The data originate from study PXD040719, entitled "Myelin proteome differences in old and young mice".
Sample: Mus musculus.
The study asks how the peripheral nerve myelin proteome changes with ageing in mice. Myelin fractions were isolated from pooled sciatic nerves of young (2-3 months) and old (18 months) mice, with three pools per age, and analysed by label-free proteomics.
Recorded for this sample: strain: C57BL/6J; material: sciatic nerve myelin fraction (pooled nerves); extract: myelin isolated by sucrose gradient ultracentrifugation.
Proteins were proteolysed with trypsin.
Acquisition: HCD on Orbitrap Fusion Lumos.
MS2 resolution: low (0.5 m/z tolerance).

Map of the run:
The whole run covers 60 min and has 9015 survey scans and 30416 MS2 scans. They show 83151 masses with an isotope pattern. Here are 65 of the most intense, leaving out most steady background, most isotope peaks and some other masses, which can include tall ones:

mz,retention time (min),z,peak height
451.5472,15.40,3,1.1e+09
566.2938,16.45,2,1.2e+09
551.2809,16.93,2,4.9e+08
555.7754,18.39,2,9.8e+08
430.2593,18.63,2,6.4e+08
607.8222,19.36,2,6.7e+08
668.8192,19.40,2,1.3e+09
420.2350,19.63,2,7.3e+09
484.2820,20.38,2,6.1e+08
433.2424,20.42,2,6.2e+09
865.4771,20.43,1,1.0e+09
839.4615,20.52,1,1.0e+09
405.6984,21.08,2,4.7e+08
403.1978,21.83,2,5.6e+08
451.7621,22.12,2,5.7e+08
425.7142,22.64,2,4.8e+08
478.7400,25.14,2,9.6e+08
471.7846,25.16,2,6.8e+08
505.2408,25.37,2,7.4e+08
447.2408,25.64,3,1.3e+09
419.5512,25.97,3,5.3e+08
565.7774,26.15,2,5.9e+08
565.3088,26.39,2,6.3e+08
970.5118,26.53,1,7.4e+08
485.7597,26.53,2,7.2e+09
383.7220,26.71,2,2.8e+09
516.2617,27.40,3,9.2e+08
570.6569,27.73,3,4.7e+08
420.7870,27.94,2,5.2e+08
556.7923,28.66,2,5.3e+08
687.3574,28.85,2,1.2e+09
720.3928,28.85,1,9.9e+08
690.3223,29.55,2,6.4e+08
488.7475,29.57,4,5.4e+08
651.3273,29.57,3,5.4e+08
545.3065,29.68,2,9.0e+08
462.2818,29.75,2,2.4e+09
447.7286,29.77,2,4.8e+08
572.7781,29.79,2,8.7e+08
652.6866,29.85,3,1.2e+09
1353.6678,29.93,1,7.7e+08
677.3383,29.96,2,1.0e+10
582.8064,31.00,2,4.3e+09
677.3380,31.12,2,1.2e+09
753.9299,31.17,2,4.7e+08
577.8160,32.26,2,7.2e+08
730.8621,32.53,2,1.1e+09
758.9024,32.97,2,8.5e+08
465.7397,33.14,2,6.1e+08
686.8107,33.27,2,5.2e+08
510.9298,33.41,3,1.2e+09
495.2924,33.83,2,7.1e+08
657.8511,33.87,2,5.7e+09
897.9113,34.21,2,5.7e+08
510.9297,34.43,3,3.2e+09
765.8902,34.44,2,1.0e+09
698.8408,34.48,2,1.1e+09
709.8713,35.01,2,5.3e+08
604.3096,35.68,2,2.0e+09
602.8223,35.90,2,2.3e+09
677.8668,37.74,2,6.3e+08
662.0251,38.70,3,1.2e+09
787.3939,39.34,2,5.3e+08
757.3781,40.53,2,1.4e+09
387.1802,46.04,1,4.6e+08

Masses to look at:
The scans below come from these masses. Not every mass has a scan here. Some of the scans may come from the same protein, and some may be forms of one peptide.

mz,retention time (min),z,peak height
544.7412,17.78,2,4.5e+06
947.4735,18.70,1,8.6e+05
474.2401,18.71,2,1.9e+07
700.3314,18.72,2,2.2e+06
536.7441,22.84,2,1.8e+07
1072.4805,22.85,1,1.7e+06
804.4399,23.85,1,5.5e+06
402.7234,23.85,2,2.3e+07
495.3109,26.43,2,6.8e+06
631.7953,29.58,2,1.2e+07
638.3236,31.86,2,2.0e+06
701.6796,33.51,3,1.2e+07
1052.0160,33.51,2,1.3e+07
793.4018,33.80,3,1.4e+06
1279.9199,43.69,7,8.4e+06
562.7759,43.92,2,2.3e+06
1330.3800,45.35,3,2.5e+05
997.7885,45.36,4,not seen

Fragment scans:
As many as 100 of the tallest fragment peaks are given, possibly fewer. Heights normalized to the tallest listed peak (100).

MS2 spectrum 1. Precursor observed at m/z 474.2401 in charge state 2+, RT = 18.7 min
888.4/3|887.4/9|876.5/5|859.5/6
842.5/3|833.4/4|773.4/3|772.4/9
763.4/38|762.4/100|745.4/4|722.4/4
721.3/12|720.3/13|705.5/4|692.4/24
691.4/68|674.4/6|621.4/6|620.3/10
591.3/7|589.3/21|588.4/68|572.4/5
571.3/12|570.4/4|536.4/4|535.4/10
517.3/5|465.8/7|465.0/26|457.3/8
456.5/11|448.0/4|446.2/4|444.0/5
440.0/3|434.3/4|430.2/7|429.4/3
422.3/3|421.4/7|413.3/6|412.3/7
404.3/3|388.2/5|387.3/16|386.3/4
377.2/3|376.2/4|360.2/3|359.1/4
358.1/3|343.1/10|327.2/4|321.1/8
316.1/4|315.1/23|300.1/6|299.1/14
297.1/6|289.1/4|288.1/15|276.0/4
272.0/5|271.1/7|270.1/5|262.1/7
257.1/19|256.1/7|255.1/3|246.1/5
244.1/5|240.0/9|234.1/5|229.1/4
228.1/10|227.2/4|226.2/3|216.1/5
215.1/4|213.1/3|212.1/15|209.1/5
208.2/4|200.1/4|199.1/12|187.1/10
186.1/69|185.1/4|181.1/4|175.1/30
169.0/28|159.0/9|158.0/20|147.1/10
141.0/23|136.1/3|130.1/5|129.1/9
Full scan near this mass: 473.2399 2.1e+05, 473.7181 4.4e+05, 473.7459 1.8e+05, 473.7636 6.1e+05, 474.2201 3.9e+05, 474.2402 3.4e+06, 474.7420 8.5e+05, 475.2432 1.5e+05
Peptide call: ANACNSVIR
Estimated confidence: 0.99
Runners-up: none found
What each peak is:
  158.0 a2 or y1-NH3
  169.0 b2-NH3
  175.1 y1
  186.1 b2
  240.0 b3-NH3
  257.1 b3
  288.1 y2
  343.1 b4-NH3
  360.2 b4
  387.3 y3
  388.2 y3 M+1
  570.4 y5-H2O
  571.3 y5-NH3
  572.4 y5-NH3 M+1
  588.4 y5
  589.3 y5 M+1
  691.4 y6
  692.4 y6 M+1
  762.4 y7
  763.4 y7 M+1
  876.5 y8

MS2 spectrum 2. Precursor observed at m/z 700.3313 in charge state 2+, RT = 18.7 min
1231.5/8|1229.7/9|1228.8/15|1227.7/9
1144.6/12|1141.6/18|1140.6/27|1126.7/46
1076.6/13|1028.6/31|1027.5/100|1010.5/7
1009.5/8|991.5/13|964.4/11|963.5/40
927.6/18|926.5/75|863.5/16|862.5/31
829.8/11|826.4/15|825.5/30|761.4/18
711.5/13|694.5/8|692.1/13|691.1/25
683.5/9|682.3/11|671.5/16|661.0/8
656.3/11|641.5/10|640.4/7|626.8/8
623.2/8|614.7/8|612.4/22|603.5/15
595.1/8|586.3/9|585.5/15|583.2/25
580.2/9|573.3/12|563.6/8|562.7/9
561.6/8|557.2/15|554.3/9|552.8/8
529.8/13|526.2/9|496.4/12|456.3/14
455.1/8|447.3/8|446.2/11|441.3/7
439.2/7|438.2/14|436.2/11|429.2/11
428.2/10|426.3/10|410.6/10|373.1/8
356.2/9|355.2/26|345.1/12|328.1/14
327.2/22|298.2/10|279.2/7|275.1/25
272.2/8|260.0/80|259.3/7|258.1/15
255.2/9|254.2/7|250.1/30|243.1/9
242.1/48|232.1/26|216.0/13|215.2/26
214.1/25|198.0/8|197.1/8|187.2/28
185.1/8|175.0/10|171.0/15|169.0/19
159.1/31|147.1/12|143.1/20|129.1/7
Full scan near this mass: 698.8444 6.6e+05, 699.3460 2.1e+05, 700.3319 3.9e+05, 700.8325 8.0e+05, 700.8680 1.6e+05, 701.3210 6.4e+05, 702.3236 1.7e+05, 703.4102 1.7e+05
Peptide call: TGTLTTNQM[Oxidation]SVCK
Estimated confidence: 0.99
Runners-up: none found
What each peak is:
  129.1 y1-H2O
  147.1 y1
  159.1 b2
  232.1 a3 or y2-H2O
  242.1 b3-H2O
  250.1 y2
  260.0 b3
  355.2 b4-H2O
  356.2 b4-H2O M+1
  373.1 b4
  436.2 y4
  446.2 a5
  456.3 b5-H2O
  557.2 b6-H2O
  583.2 y5
  711.5 y6
  825.5 y7
  826.4 y7 M+1
  926.5 y8
  927.6 y8 M+1
  1009.5 y9-H2O
  1027.5 y9
  1028.6 y9 M+1
  1140.6 y10
  1141.6 y10 M+1

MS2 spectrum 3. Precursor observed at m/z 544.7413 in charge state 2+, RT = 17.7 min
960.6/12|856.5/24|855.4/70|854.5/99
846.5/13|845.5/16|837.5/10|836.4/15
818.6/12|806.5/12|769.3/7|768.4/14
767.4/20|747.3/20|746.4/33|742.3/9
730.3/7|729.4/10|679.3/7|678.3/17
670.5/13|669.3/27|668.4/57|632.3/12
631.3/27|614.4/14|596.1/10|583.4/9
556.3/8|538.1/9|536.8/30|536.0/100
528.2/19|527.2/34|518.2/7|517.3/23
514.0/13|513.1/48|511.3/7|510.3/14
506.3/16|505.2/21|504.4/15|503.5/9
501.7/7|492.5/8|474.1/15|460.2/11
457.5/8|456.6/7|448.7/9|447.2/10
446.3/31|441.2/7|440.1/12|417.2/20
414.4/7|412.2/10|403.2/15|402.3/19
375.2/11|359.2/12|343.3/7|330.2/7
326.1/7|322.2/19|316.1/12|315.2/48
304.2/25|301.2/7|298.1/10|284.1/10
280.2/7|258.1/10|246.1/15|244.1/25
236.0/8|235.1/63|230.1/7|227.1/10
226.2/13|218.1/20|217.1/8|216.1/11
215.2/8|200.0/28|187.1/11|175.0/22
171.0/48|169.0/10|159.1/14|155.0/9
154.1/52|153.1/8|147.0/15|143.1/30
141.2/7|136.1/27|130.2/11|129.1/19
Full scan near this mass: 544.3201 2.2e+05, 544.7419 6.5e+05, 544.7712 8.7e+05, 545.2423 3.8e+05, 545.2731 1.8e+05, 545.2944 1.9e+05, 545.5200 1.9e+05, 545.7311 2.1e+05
Peptide call: SM[Oxidation]SVYCSPAK
Estimated confidence: 0.99
Runners-up: none found
What each peak is:
  129.1 y1-H2O
  136.1 Imm-Y
  147.0 y1
  218.1 y2
  235.1 b2
  304.2 b3-H2O
  315.2 y3
  322.2 b3
  402.3 y4
  505.2 y5
  536.0 precursor-H2O^2+
  668.4 y6
  669.3 y6 M+1
  767.4 y7
  836.4 y8-H2O
  837.5 y8-H2O M+1
  854.5 y8
  855.4 y8 M+1

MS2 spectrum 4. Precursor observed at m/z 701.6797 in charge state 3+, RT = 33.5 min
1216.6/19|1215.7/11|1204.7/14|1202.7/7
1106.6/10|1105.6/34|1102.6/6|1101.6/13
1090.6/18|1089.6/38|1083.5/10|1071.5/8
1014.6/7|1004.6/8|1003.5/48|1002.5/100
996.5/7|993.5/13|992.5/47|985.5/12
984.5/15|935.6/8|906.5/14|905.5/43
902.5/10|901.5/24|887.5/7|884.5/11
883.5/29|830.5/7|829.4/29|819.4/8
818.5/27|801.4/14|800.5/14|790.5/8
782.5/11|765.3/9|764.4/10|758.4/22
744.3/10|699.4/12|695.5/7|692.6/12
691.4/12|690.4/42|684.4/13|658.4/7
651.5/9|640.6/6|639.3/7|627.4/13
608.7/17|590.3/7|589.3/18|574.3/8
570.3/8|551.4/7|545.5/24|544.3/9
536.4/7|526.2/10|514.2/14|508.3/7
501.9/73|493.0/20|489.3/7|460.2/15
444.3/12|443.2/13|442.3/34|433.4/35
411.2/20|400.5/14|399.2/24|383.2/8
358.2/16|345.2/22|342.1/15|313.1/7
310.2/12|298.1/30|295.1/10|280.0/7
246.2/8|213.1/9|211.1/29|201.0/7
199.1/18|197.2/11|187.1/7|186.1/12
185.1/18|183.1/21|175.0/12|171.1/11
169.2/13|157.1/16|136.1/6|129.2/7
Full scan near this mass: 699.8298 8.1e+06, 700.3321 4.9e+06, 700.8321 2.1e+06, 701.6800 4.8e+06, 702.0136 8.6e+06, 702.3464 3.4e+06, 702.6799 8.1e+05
Peptide call: PLFPDETTLSPSQTEDVAR
Estimated confidence: 0.99
Runners-up: none found
What each peak is:
  175.0 y1
  183.1 a2
  211.1 b2
  246.2 y2
  345.2 y3
  358.2 b3
  460.2 y4
  501.9 y9^2+
  536.4 y10-H2O^2+
  545.5 y10^2+
  551.4 b10^2+
  570.3 b5
  589.3 y5
  590.3 y5 M+1
  690.4 y6
  691.4 y6 M+1
  699.4 b6
  782.5 b7-H2O
  800.5 b7 or y7-H2O
  801.4 y7-NH3
  818.5 y7
  819.4 y7 M+1
  883.5 b8-H2O
  884.5 b8-H2O M+1
  887.5 y8-H2O
  901.5 b8
  902.5 b8 M+1
  905.5 y8
  906.5 y8 M+1
  996.5 b9-H2O
  1002.5 y9
  1014.6 b9
  1071.5 y10-H2O
  1083.5 b10-H2O
  1089.6 y10
  1090.6 y10 M+1
  1101.6 b10
  1102.6 b10 M+1
  1202.7 y11

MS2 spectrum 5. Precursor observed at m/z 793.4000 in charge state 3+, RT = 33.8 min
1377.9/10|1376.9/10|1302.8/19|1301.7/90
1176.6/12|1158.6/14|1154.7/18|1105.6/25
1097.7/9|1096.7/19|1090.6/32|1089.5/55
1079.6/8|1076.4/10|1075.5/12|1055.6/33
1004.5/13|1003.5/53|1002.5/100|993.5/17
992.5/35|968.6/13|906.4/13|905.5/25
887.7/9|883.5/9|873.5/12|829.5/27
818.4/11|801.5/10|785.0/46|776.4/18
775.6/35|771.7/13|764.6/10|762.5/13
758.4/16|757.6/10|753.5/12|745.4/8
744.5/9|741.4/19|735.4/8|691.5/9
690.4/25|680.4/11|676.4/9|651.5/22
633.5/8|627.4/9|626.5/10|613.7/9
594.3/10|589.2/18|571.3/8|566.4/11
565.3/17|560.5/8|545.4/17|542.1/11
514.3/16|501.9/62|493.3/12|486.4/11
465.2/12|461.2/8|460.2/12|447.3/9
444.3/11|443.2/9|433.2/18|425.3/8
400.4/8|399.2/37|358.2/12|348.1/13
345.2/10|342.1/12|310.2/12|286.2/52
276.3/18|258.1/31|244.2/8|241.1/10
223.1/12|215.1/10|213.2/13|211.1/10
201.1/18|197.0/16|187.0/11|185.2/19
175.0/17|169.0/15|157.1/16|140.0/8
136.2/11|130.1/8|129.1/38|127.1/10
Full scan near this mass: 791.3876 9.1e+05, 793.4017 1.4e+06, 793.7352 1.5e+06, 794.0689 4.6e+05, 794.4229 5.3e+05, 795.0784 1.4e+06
Against scan 4, the neutral mass is about 275.16 Da heavier. Recurring here: that scan's y4, y6, y7, y8, y9, y9^2+, y10 and y10^2+. Shifted by that mass: scan 4's b2 to 486.4 (b4 here), b3 to 633.5 (b5 here), b8 to 1176.6 (b10 here).
Peptide call: FKPLFPDETTLSPSQTEDVAR
Estimated confidence: 0.99
Runners-up: none found
What each peak is:
  175.0 y1
  258.1 b2-H2O
  276.3 b2
  345.2 y3
  460.2 y4
  486.4 b4
  501.9 y9^2+
  545.4 y10^2+
  571.3 y5-H2O
  589.2 y5 or b10^2+
  633.5 b5
  690.4 y6
  691.5 y6 M+1
  818.4 y7
  873.5 y16^2+
  905.5 y8
  906.4 y8 M+1
  1002.5 y9
  1075.5 b9
  1076.4 b9 M+1
  1089.5 y10
  1090.6 y10 M+1
  1158.6 b10-H2O
  1176.6 b10

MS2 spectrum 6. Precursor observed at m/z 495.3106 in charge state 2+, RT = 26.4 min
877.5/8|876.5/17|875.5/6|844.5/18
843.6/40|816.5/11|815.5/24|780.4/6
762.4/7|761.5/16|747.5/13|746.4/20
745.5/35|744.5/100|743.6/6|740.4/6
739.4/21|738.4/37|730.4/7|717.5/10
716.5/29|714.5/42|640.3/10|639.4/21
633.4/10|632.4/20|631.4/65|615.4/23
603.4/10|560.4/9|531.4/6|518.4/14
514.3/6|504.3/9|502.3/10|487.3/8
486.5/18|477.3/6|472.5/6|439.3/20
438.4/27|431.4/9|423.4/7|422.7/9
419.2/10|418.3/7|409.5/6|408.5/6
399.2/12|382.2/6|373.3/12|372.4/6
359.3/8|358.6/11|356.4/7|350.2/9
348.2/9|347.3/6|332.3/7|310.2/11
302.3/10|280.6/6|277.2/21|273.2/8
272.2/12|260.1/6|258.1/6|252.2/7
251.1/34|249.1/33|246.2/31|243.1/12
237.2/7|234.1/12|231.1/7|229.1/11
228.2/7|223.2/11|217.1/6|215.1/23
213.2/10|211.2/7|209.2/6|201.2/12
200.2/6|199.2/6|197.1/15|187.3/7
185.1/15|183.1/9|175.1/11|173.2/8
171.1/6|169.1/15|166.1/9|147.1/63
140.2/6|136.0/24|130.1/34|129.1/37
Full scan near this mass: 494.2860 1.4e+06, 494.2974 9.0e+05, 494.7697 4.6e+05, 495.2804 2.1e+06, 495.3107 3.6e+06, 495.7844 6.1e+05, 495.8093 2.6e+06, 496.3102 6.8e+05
Peptide call: ELLKFIAR
Estimated confidence: 0.45
Runners-up: FRDVIIVK, probability 0.20
What each peak is (best match):
  175.1 y1
  215.1 a2
  228.2 y2-H2O
  229.1 y2-NH3
  243.1 b2
  246.2 y2
  356.4 b3
  359.3 y3
  486.5 precursor-H2O^2+
  631.4 b5
  632.4 b5 M+1
  730.4 y6-NH3
  744.5 b6
  745.5 b6 M+1
  815.5 b7
  816.5 b7 M+1

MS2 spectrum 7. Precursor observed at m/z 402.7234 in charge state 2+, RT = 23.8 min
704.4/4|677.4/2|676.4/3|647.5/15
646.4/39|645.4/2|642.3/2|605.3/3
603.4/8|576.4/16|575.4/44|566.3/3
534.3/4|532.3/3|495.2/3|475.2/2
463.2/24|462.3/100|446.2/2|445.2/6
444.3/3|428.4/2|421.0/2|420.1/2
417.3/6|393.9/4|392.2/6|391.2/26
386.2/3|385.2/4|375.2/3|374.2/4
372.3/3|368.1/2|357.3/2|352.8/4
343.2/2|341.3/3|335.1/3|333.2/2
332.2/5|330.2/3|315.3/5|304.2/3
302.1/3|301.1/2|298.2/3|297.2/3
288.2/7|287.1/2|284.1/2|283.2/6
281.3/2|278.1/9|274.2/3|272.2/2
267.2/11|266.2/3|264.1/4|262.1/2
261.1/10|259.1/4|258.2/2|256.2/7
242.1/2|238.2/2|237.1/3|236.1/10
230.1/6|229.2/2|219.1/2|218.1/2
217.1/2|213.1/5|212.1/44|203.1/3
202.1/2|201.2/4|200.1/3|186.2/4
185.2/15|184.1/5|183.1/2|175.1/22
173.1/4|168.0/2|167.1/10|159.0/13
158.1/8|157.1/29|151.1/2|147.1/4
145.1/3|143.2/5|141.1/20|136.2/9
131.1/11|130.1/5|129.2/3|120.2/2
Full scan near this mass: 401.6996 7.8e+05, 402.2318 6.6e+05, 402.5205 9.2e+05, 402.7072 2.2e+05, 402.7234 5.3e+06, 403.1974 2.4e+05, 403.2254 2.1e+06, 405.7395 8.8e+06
Peptide call: GTAIAICR
Estimated confidence: 0.99
Runners-up: none found
What each peak is:
  131.1 a2
  141.1 b2-H2O
  157.1 y1-H2O
  159.0 b2
  175.1 y1
  212.1 b3-H2O
  230.1 b3
  261.1 y2-NH3
  278.1 y2
  343.2 b4
  391.2 y3
  392.2 y3 M+1
  445.2 y4-NH3
  446.2 y4-NH3 M+1
  462.3 y4
  463.2 y4 M+1
  575.4 y5
  576.4 y5 M+1
  646.4 y6
  647.5 y6 M+1

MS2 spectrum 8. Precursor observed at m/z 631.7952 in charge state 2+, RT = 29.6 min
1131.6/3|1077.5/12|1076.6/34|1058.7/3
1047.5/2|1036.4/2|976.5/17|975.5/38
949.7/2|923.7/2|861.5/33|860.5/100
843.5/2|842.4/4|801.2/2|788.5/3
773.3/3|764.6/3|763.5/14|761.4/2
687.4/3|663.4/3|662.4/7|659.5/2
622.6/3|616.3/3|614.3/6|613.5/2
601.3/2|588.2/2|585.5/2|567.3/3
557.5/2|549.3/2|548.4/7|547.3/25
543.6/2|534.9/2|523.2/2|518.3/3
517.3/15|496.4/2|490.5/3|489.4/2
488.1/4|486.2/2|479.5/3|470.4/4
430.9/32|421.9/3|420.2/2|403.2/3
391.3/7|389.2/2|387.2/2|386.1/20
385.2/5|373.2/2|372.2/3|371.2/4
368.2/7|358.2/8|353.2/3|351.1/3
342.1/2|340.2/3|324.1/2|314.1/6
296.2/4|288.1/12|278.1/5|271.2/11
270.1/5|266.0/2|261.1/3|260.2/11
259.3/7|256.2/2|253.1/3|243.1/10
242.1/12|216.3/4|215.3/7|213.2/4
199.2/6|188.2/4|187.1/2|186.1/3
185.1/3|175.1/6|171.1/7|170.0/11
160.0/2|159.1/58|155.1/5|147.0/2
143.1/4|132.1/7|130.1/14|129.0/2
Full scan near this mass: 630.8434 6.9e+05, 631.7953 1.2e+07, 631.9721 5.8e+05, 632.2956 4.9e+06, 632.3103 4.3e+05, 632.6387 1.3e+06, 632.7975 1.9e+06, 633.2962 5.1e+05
Peptide call: WTDPTDGVICR
Estimated confidence: 0.99
Runners-up: none found
What each peak is:
  175.1 y1
  260.2 a2 or y2-H2O
  270.1 b2-H2O
  271.2 b2-NH3
  278.1 y2
  288.1 b2
  385.2 b3-H2O
  391.3 y3
  403.2 b3
  430.9 y8^2+
  490.5 y4
  547.3 y5
  548.4 y5 M+1
  601.3 b5
  662.4 y6
  663.4 y6 M+1
  763.5 y7
  764.6 y7 M+1
  773.3 b7
  842.4 y8-H2O
  860.5 y8
  861.5 y8 M+1
  975.5 y9
  976.5 y9 M+1
  1076.6 y10
  1077.5 y10 M+1

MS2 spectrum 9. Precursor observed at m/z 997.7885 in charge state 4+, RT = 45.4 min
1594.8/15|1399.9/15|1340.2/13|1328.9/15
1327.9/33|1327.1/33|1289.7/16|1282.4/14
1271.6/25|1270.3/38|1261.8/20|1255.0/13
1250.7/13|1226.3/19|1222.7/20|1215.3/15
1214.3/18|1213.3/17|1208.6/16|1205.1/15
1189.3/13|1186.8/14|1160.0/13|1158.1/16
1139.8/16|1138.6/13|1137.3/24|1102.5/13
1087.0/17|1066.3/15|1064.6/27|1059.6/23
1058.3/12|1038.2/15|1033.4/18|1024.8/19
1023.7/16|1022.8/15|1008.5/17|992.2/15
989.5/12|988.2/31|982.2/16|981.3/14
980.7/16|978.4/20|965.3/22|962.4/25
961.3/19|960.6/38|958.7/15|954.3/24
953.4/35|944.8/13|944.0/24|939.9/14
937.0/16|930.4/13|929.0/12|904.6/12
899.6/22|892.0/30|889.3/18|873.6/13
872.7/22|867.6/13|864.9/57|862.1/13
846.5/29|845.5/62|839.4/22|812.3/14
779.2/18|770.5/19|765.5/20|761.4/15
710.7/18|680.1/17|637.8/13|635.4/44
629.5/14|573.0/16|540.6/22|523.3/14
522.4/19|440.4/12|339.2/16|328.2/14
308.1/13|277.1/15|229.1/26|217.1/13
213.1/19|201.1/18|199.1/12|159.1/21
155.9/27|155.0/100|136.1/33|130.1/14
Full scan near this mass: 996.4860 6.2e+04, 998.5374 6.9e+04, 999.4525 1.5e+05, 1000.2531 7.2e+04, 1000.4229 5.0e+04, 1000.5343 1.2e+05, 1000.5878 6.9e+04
Peptide call: MPPWVNIWLLGSICLSMSLHFLILYVDPLPMIFK with an M+1 precursor
Estimated confidence: 0.90
Runners-up: MPPWVN[Deamidated]IWLLGSICLSMSLHFLILYVDPLPMIFK, probability 0.10
What each peak is (best match):
  130.1 y1-NH3
  136.1 Imm-Y
  159.1 Imm-W
  201.1 a2
  229.1 b2
  308.1 b3-H2O
  635.4 y5
  845.5 y7
  846.5 y7 M+1
  960.6 y8
  962.4 b17-H2O^2+
  1023.7 y17^2+
  1059.6 y9
  1189.3 y20^2+
  1222.7 y10
  1250.7 b10
  1270.3 b22^2+
  1289.7 b11-H2O
  1327.1 b23^2+

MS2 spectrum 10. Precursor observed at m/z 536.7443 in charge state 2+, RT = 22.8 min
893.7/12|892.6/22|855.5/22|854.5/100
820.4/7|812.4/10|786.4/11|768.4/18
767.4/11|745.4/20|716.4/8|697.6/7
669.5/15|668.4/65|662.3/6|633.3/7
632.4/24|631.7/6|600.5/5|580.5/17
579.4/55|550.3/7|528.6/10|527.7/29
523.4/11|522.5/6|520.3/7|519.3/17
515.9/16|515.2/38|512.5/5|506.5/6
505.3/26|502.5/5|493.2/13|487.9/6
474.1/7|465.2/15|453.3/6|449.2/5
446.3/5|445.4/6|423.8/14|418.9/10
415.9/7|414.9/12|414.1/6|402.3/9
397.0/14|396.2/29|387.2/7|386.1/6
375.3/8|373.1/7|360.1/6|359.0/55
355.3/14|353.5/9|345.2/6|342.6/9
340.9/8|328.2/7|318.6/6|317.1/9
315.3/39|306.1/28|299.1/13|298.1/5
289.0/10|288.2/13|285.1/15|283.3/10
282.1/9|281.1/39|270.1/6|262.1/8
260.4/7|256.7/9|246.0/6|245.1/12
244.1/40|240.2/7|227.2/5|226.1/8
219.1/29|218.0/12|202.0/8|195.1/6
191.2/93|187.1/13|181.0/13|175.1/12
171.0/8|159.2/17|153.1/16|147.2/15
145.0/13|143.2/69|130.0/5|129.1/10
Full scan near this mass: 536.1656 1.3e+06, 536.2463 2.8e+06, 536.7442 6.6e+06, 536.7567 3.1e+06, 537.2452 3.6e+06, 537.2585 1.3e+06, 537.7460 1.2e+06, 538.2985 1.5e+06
Compared with scan 3, the neutral mass is about 15.99 Da lighter. The peaks in common include that scan's y1, y3, y4, y5, y6, y7 and y8. Shifted by that mass: scan 3's b2 to 219.1, b3 to 306.1.
Peptide call: SMSVYCSPAK
Estimated confidence: 0.99
Runners-up: none found
What each peak is:
  129.1 y1-H2O
  147.2 y1
  191.2 a2
  219.1 b2
  288.2 b3-H2O
  298.1 y3-NH3
  306.1 b3
  315.3 y3
  387.2 b4-H2O
  402.3 y4
  505.3 y5
  506.5 y5 M+1
  550.3 b5-H2O
  668.4 y6
  669.5 y6 M+1
  767.4 y7
  854.5 y8

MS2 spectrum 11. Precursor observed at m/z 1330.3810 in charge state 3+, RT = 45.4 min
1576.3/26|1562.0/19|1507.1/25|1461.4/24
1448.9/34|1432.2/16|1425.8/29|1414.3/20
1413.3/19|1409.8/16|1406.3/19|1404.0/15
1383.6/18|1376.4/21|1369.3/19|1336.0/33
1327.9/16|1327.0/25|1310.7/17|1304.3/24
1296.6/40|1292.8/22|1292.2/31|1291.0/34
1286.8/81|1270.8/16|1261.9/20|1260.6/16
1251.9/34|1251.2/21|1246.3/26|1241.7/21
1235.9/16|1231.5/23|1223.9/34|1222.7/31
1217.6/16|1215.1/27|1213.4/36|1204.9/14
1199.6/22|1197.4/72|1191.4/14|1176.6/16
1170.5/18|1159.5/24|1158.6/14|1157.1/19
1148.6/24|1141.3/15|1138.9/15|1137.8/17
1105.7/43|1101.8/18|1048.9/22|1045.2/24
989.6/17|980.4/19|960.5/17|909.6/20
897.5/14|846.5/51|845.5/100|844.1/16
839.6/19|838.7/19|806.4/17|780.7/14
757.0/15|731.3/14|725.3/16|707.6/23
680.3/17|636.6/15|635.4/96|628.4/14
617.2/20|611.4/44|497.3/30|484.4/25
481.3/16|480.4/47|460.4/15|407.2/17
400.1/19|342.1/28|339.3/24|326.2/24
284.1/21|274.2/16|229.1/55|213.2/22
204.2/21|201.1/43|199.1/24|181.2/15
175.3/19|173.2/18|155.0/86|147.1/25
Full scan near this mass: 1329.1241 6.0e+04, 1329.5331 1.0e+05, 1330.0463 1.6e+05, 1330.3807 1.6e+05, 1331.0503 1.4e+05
Peptide call: MPPWVNIWLLGSICLSMSLHFLILYVDPLPMIFK with an M+2 precursor
Estimated confidence: 0.98
Runners-up: none found
What each peak is:
  147.1 y1
  201.1 a2
  204.2 y3^2+
  229.1 b2
  326.2 b3
  407.2 y3
  611.4 b5
  635.4 y5
  636.6 y5 M+1
  725.3 b6 or y12^2+
  845.5 y7
  846.5 y7 M+1
  960.5 y8
  980.4 y16^2+
  1137.8 b9
  1138.9 b9 M+1
  1213.4 b21^2+
  1222.7 y10
  1327.0 b23^2+
  1336.0 y11
  1369.3 y24^2+
  1383.6 b24^2+
  1425.8 y25^2+
  1448.9 y12
  1562.0 y13

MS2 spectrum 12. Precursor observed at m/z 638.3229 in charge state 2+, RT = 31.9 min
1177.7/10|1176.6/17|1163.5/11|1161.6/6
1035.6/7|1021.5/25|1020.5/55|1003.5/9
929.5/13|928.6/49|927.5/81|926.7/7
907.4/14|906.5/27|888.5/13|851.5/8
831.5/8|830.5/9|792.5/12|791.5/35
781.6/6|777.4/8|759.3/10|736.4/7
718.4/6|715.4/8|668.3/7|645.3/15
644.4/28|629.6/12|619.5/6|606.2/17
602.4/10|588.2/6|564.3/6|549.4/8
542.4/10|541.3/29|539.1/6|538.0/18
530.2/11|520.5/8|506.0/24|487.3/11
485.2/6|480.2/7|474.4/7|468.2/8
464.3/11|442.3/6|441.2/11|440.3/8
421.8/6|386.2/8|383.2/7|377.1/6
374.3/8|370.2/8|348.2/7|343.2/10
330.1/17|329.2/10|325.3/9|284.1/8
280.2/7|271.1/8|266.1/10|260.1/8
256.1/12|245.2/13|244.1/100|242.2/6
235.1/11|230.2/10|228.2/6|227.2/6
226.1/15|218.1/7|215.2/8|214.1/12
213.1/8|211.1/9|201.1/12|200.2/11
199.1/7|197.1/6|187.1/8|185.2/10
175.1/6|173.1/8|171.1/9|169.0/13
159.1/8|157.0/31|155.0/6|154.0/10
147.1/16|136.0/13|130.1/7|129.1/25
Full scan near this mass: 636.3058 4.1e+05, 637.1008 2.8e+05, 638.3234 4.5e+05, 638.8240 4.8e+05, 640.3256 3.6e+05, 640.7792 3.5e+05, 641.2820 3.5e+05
Peptide call: VGVNDFCPTVPK
Estimated confidence: 0.99
Runners-up: none found
What each peak is:
  129.1 a2 or y1-H2O
  147.1 y1
  157.0 b2
  244.1 y2
  256.1 b3
  325.3 y3-H2O
  343.2 y3
  370.2 b4
  468.2 b5-NH3
  485.2 b5
  541.3 y5
  542.4 y5 M+1
  629.6 precursor-H2O^2+
  644.4 y6
  645.3 y6 M+1
  718.4 b7-NH3
  791.5 y7
  792.5 y7 M+1
  888.5 y8-H2O
  906.5 y8
  907.4 y8 M+1
  1003.5 y9-NH3
  1020.5 y9
  1021.5 y9 M+1
  1176.6 y11
  1177.7 y11 M+1

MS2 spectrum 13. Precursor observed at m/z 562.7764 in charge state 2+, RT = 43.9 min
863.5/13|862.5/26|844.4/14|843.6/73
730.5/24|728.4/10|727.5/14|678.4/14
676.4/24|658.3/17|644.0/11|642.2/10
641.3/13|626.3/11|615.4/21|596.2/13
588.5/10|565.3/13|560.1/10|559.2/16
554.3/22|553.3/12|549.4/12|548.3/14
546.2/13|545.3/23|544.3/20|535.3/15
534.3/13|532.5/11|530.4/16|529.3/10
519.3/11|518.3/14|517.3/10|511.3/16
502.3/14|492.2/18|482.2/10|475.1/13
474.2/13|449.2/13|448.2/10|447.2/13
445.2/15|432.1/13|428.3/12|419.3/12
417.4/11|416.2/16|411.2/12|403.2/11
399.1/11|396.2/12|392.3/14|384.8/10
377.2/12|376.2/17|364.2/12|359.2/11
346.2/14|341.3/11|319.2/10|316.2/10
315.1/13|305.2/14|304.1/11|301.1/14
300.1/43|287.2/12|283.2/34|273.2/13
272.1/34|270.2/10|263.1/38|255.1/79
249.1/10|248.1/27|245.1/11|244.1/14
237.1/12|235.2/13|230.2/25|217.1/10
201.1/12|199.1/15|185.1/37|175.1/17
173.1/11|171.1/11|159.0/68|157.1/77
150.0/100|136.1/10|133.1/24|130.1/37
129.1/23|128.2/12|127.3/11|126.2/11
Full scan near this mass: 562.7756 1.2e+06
Peptide call: ALDFTQWLM
Estimated confidence: 0.99
Runners-up: none found
What each peak is:
  150.0 y1
  157.1 a2
  159.0 Imm-W
  185.1 b2
  263.1 y2
  272.1 a3
  300.1 b3
  447.2 b4
  449.2 y3
  548.3 b5
  658.3 b6-H2O
  862.5 b7
  863.5 b7 M+1

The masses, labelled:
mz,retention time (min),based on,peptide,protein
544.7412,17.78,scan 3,SM[Oxidation]SVYCSPAK,Atp2a1
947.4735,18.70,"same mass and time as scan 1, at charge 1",ANACNSVIR,Atp2a1
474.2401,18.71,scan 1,ANACNSVIR,Atp2a1
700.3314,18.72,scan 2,TGTLTTNQM[Oxidation]SVCK,Atp2a1
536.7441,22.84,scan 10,SMSVYCSPAK,Atp2a1
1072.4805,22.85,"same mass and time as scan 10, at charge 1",SMSVYCSPAK,Atp2a1
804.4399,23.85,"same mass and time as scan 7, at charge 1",GTAIAICR,Atp2a1
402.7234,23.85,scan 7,GTAIAICR,Atp2a1
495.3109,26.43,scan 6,ELLKFIAR (only a guess),"Atp2a1, if the peptide is right"
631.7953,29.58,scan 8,WTDPTDGVICR,Susd2
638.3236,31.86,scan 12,VGVNDFCPTVPK,Aspn
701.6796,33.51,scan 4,PLFPDETTLSPSQTEDVAR,Susd2
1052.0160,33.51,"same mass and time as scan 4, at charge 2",PLFPDETTLSPSQTEDVAR,Susd2
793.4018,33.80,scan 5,FKPLFPDETTLSPSQTEDVAR,Susd2
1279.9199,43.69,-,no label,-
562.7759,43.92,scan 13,ALDFTQWLM,Atp2a1
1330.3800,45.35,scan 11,MPPWVNIWLLGSICLSMSLHFLILYVDPLPMIFK with an M+2 precursor,Atp2a1
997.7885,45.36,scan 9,MPPWVNIWLLGSICLSMSLHFLILYVDPLPMIFK with an M+1 precursor,Atp2a1

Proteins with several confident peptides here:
- Scans 1, 2, 3, 7, 9, 10, 11 and 13: 6 peptides of Sarcoplasmic/endoplasmic reticulum calcium ATPase 1 (Atp2a1, Q8R429). These scans cover residues 353-365, 468-476, 493-502, 630-637, 925-958 and 961-969 of its 994 residues. Scan 6 may belong here too.
- Scans 4, 5 and 8: 3 peptides of Sushi domain-containing protein 2 (Susd2, Q9DBX3). These scans cover residues 83-93 and 658-678 of its 820 residues.